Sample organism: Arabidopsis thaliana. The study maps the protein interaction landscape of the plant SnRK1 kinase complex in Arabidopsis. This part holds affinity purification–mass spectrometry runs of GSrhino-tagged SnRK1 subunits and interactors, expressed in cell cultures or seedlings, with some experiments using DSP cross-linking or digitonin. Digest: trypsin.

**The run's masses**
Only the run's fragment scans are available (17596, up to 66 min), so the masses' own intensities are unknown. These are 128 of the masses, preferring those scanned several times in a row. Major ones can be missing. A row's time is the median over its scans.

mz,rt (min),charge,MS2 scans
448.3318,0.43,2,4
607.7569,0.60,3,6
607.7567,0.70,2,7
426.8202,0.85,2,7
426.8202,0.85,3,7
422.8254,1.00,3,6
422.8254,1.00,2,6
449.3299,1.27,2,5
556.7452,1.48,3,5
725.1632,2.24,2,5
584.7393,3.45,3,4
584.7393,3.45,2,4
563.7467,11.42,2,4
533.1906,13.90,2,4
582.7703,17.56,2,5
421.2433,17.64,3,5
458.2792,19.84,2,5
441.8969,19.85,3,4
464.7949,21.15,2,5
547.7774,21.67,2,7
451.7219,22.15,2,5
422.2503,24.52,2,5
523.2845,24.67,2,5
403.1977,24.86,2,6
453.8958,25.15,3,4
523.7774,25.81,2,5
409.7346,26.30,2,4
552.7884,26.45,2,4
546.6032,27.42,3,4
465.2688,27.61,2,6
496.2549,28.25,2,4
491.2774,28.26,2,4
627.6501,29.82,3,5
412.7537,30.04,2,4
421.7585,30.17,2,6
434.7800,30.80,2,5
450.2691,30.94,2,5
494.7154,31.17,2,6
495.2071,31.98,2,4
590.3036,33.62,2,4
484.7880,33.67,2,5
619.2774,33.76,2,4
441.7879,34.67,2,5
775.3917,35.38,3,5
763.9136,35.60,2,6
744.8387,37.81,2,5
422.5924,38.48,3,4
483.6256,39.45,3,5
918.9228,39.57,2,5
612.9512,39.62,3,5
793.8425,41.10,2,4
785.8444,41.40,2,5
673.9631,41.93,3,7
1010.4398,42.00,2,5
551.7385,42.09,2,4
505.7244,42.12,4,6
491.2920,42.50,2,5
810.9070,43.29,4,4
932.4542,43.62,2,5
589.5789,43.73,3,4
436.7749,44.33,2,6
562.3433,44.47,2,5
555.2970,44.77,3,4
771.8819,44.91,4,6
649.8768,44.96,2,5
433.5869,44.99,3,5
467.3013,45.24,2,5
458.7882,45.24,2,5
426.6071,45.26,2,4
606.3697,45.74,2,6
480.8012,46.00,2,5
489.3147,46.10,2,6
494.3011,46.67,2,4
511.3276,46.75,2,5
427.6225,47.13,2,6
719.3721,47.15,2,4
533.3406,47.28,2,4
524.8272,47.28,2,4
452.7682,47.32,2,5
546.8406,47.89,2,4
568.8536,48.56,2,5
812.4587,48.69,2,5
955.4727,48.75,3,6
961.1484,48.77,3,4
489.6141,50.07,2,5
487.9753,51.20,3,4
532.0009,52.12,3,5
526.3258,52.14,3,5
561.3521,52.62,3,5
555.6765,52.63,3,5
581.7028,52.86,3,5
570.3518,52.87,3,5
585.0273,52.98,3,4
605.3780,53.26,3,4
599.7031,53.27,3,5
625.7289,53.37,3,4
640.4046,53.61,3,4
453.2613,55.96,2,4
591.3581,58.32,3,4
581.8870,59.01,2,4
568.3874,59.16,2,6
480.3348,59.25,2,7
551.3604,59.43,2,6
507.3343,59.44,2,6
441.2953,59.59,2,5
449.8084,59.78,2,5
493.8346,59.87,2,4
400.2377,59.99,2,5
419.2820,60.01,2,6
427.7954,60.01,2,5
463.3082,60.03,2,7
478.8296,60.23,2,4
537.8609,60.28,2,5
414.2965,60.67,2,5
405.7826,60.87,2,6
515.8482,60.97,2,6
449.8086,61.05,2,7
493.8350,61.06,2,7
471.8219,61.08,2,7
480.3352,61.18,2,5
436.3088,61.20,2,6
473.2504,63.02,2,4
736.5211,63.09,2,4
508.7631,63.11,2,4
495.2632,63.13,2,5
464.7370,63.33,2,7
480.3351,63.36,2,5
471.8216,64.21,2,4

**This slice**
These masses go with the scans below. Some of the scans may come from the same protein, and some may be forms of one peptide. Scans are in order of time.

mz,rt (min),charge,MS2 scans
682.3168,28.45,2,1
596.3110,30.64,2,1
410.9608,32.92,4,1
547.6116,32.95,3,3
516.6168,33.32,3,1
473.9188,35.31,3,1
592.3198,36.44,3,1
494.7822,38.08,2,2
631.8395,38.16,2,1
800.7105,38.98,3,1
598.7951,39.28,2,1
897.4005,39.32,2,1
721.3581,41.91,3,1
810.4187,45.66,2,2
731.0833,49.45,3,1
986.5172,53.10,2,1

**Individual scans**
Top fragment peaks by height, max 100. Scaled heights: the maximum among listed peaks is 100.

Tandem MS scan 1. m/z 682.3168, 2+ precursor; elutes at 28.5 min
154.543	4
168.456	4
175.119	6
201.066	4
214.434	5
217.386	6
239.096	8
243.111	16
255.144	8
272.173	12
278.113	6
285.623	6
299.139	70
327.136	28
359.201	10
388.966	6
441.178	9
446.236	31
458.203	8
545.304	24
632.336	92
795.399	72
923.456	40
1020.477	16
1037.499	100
Matched peaks: 175.12 is y1; 272.17 is y2; 359.20 is y3; 446.24 is y4; 545.30 is y5; 632.34 is y6; 795.40 is y7; 923.46 is y8; 1037.50 is y9; 327.14 is b2; 441.18 is b3; 255.14 is y2-NH3; 1020.48 is y9-NH3; 299.14 is a2; 243.11 is internal NQ; 278.11 is internal YN
Plausible peptides:
- YYNQYSVSSPR - 0.99

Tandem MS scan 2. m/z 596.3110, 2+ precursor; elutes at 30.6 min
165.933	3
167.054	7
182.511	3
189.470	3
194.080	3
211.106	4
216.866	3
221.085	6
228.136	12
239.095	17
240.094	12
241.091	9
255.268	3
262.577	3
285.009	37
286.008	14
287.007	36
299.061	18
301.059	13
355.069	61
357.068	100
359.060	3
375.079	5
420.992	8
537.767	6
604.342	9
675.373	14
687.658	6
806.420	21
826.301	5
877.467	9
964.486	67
Matched peaks: 604.34 is y6; 675.37 is y7; 806.42 is y8; 877.47 is y9; 964.49 is y10; 228.14 is b2; 537.77 is y11-H2O(2+); 211.11 is b2-NH3
Plausible peptides:
- VQSAMASIAASR - 0.90

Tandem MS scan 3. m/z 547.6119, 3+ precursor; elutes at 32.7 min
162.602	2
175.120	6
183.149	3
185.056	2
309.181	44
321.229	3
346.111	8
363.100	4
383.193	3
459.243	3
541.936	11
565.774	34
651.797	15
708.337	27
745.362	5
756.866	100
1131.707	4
Matched peaks: 175.12 is y1; 745.36 is y5; 565.77 is y8(2+); 651.80 is y10(2+); 708.34 is y11(2+); 756.87 is y12(2+); 321.23 is b3-H2O; 541.94 is p-NH3(3+); 383.19 is internal PLGD
Plausible peptides:
- KPLGDNRDIYMYR - 0.99

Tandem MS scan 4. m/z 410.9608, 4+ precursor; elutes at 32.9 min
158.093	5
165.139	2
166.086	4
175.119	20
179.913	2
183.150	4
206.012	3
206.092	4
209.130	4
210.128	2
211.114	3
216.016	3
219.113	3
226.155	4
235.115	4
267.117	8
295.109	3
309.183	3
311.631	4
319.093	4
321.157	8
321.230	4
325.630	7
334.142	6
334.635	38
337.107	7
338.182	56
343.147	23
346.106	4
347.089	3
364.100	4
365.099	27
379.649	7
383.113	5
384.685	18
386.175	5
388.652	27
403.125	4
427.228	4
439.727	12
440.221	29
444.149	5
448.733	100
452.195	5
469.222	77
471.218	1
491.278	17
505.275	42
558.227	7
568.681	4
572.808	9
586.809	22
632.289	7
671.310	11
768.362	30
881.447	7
Matched peaks: 175.12 is y1; 338.18 is y2; 469.22 is y3; 235.12 is y3(2+); 632.29 is y4; 226.16 is b2; 448.73 is b8(2+); 505.28 is b9(2+); 586.81 is b10(2+); 158.09 is y1-NH3; 321.16 is y2-NH3; 452.20 is y3-NH3; 209.13 is b2-NH3; 321.23 is b3-H2O; 439.73 is b8-H2O(2+); 440.22 is b8-NH3(2+); 267.12 is internal YM-CO; 295.11 is internal YM; 386.18 is internal DNR
Plausible peptides:
- KPLGDNRDIYMYR - 0.99

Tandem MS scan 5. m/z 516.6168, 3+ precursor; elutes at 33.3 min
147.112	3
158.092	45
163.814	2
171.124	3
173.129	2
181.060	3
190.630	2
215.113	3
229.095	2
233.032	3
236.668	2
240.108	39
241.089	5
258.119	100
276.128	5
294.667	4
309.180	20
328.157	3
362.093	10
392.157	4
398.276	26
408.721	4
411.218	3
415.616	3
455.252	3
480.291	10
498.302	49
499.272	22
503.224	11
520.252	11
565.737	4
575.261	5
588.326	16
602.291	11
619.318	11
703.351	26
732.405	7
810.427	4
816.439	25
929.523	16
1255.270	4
Matched peaks: 147.11 is y1; 588.33 is y5; 294.67 is y5(2+); 703.35 is y6; 816.44 is y7; 408.72 is y7(2+); 929.52 is y8; 520.25 is b4; 619.32 is b5; 732.41 is b6; 503.22 is b4-NH3; 602.29 is b5-NH3; 392.16 is internal YNN
Plausible peptides:
- KYNNVLLDGRPMK - 0.99

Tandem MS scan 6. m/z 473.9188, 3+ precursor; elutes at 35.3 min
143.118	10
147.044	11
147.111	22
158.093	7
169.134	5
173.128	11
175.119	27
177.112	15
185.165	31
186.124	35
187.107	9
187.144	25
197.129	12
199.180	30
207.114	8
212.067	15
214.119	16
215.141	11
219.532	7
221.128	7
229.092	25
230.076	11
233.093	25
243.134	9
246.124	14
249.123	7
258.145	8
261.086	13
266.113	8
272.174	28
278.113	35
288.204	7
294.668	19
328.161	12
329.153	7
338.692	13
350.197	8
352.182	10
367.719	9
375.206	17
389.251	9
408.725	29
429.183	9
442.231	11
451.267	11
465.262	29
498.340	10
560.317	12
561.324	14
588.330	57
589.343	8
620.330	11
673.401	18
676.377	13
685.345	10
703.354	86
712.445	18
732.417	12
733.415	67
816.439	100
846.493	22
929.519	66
Relative to scan 5, this peptide measures about 128.09 Da lighter. The peaks in common include scan 5's y1, y5, y5(2+), y6, y7, y7(2+) and y8.
Matched peaks: 147.11 is y1; 375.21 is y3; 588.33 is y5; 294.67 is y5(2+); 703.35 is y6; 352.18 is y6(2+); 816.44 is y7; 408.73 is y7(2+); 929.52 is y8; 465.26 is y8(2+); 278.11 is b2; 685.35 is y6-H2O; 620.33 is y11-NH3(2+); 261.09 is b2-NH3; 186.12 is internal NV-CO; 214.12 is internal NV; 229.09 is internal NN; 328.16 is internal NNV
Plausible peptides:
- YNNVLLDGRPMK - 0.99

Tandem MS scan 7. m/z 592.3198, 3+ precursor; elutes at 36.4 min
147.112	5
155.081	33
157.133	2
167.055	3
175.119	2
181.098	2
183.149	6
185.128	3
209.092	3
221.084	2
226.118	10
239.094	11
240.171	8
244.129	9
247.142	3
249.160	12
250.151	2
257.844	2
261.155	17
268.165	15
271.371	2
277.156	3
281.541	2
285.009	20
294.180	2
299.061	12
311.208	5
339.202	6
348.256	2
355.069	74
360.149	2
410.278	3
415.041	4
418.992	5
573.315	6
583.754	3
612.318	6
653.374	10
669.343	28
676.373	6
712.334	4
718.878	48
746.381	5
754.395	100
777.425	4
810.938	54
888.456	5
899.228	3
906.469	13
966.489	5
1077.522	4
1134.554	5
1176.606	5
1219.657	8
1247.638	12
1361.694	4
Matched peaks: 147.11 is y1; 261.16 is y2; 966.49 is y9; 612.32 is y11(2+); 669.34 is y12(2+); 718.88 is y13(2+); 754.40 is y14(2+); 810.94 is y15(2+); 573.32 is y16(3+); 155.08 is b2; 268.17 is b3; 339.20 is b4; 244.13 is y2-NH3; 240.17 is a3; 311.21 is a4; 157.13 is internal LA-CO; 185.13 is internal LA
Plausible peptides:
- GPLAVNTRPSSSFSINK - 0.99

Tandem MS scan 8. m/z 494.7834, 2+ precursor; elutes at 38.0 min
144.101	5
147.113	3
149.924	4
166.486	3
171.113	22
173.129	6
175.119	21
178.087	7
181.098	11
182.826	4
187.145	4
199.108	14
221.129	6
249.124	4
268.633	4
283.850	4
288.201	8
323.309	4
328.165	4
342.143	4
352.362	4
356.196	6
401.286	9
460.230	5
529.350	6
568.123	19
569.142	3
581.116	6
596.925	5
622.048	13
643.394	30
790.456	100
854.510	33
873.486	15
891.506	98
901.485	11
Matched peaks: 175.12 is y1; 288.20 is y2; 401.29 is y3; 529.35 is y4; 643.39 is y5; 790.46 is y6; 891.51 is y7; 199.11 is b2; 873.49 is y7-H2O; 181.10 is b2-H2O; 328.17 is b3-H2O; 171.11 is a2; 221.13 is internal TF-CO; 249.12 is internal TF; 356.20 is internal NQL
Plausible peptides:
- PTFNQLIR - 0.99

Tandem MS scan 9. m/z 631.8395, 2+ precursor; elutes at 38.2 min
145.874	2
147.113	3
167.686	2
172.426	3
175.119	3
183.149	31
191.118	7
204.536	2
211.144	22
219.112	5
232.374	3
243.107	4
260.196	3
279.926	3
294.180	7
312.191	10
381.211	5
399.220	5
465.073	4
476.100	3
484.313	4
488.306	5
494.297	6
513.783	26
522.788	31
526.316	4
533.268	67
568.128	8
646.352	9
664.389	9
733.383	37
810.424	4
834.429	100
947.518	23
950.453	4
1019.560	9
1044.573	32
Matched peaks: 175.12 is y1; 533.27 is y5; 646.35 is y6; 733.38 is y7; 834.43 is y8; 947.52 is y9; 1044.57 is y10; 522.79 is y10(2+); 219.11 is b2; 513.78 is y10-H2O(2+); 191.12 is a2; 183.15 is internal PL-CO; 211.14 is internal PL; 294.18 is internal PLT-H2O; 312.19 is internal PLT
Plausible peptides:
- FAPLTSLPSSSR - 0.99

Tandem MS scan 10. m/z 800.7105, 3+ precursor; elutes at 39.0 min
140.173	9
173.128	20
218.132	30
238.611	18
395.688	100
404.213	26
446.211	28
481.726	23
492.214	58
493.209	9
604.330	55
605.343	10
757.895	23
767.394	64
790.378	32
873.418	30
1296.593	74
Matched peaks: 404.21 is y4; 604.33 is y6; 767.39 is y7; 1296.59 is y12; 873.42 is b10-H2O
Plausible peptides:
- TAPDGSPPPAAAAGDEDIYSIDAAK - 0.60

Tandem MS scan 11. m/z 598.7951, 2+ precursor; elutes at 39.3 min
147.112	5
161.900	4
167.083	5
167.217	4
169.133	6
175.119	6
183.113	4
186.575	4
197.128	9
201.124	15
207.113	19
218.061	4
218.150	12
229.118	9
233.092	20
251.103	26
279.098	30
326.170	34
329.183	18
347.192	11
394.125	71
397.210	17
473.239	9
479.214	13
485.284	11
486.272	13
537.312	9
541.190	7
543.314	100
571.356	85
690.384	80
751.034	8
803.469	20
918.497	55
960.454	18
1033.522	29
Matched peaks: 147.11 is y1; 218.15 is y2; 347.19 is y3; 543.31 is y5; 690.38 is y6; 803.47 is y7; 918.50 is y8; 1033.52 is y9; 279.10 is b2; 394.13 is b3; 201.12 is y2-NH3; 329.18 is y3-H2O; 251.10 is a2; 169.13 is internal PV-CO; 197.13 is internal PV; 229.12 is internal DL; 326.17 is internal PVE; 397.21 is internal PVEA; 473.24 is internal DLFP
Plausible peptides:
- YDDLFPVEAK - 0.99

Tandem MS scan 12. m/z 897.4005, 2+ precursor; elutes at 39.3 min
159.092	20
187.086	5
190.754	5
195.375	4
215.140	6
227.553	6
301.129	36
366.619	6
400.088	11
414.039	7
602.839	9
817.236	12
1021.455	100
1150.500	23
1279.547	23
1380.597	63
Matched peaks: 1021.46 is y8; 1150.50 is y9; 1279.55 is y10; 1380.60 is y11; 301.13 is b3; 215.14 is internal IT; 159.09 is immonium W
Plausible peptides:
- GGWITEEPEEESFQR - 0.90

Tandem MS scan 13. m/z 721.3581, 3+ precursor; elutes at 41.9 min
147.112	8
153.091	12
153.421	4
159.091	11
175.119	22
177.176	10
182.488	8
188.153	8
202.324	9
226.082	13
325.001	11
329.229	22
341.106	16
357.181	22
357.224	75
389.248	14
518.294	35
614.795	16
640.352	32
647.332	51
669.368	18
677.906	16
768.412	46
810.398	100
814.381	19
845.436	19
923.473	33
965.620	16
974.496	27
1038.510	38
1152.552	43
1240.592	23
Matched peaks: 175.12 is y1; 389.25 is y3; 518.29 is y4; 647.33 is y5; 810.40 is y6; 923.47 is y7; 1038.51 is y8; 1152.55 is y9; 357.22 is b3; 640.35 is b5; 768.41 is b6; 814.38 is b13-NH3(2+); 329.23 is a3; 159.09 is immonium W
Plausible peptides:
- RSLPWQNQNDLYEETLR - 0.99

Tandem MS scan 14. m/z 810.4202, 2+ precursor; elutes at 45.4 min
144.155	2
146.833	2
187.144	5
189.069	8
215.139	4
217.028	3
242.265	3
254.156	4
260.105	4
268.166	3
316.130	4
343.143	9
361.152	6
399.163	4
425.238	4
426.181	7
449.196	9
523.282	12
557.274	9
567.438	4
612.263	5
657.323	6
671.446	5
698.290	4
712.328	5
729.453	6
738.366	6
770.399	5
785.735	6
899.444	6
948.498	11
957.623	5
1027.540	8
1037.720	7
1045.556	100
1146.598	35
Matched peaks: 738.37 is y6; 948.50 is y8; 1045.56 is y9; 523.28 is y9(2+); 1146.60 is y10; 189.07 is b2; 260.11 is b3; 361.15 is b4; 1027.54 is y9-H2O; 343.14 is b4-H2O; 557.27 is b6-H2O; 187.14 is internal TL-CO; 215.14 is internal TL; 657.32 is internal PPIEGY
Plausible peptides:
- GMATLTPPIEGYLEK - 0.99

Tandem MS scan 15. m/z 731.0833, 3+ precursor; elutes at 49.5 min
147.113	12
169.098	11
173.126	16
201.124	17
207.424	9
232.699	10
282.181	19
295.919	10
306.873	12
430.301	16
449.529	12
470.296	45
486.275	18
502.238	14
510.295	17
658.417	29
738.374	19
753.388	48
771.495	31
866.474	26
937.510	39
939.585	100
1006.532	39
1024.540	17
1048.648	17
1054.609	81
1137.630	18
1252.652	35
Matched peaks: 147.11 is y1; 430.30 is y4; 658.42 is y6; 771.50 is y7; 939.59 is y9; 470.30 is y9(2+); 1054.61 is y10; 753.39 is b7; 866.47 is b8; 937.51 is b9; 1024.54 is b10; 1137.63 is b11; 1252.65 is b12; 1006.53 is b10-H2O; 169.10 is internal PA; 173.13 is internal SI-CO; 201.12 is internal SI; 282.18 is internal PAL; 510.30 is internal PALVE
Plausible peptides:
- KLQDPNGLASIDPALVELAVK - 0.99

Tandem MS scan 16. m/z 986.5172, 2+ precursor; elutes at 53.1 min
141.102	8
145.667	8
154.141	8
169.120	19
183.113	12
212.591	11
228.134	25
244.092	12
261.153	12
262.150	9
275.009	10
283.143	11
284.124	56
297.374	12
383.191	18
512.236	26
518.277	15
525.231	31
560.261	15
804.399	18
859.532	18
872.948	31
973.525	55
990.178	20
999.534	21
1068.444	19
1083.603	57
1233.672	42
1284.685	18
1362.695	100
Matched peaks: 518.28 is y4; 973.53 is y8; 1233.67 is y10; 1362.70 is y11; 872.95 is y15(2+); 228.13 is b2; 999.53 is b9; 244.09 is internal NE; 284.12 is internal PAD; 383.19 is internal PADV; 512.24 is internal PADVE
Plausible peptides:
- INPADVEFIVNELEIEK - 0.90

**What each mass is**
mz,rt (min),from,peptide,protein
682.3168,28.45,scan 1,YYNQYSVSSPR,FLZ1
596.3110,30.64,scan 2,VQSAMASIAASR,Nascent polypeptide-associated complex subunit alpha-like UBA domain-containing protein (A0A384KCV4)
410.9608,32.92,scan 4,KPLGDNRDIYMYR,FLZ1
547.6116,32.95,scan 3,KPLGDNRDIYMYR,FLZ1
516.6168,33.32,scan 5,KYNNVLLDGRPMK,ALY3
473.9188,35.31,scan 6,YNNVLLDGRPMK,ALY3
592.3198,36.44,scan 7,GPLAVNTRPSSSFSINK,ALY3
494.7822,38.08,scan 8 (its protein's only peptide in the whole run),PTFNQLIR,RPS12 (rests on one peptide)
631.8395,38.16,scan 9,FAPLTSLPSSSR,hypothetical protein (A0A178ULJ7)
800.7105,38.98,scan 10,TAPDGSPPPAAAAGDEDIYSIDAAK (uncertain),"hypothetical protein (A0A7G2E904), if the peptide is right"
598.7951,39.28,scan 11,YDDLFPVEAK,hypothetical protein (A0A7G2E904)
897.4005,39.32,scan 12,GGWITEEPEEESFQR,CCHC-type domain-containing protein (A0A654FI58)
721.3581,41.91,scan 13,RSLPWQNQNDLYEETLR,ALY3
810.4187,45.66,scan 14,GMATLTPPIEGYLEK,hypothetical protein (A0A384LFU6)
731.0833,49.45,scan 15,KLQDPNGLASIDPALVELAVK,hypothetical protein (A0A178ULJ7)
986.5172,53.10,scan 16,INPADVEFIVNELEIEK,Nascent polypeptide-associated complex subunit alpha-like UBA domain-containing protein (A0A384KCV4)

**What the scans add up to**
- Scans 1, 3 and 4: 2 peptides of FCS-Like Zinc finger 1 (FLZ1, Q9FGQ9). These scans cover residues 68-78 and 106-118 of its 177 residues.
- Scans 2 and 16: 2 peptides of Nascent polypeptide-associated complex subunit alpha-like UBA domain-containing protein (At3g06610, A0A384KCV4). These scans cover residues 42-53 and 72-88 of its 115 residues.
- Scans 5, 6, 7 and 13: 4 peptides of THO complex subunit 4C (ALY3, Q94EH8). These scans cover residues 58-74, 80-96 and 166-178 of its 295 residues.
- Scans 9 and 15: 2 peptides of hypothetical protein (At5g18540, A0A178ULJ7). These scans cover residues 23-34 and 62-82 of its 168 residues.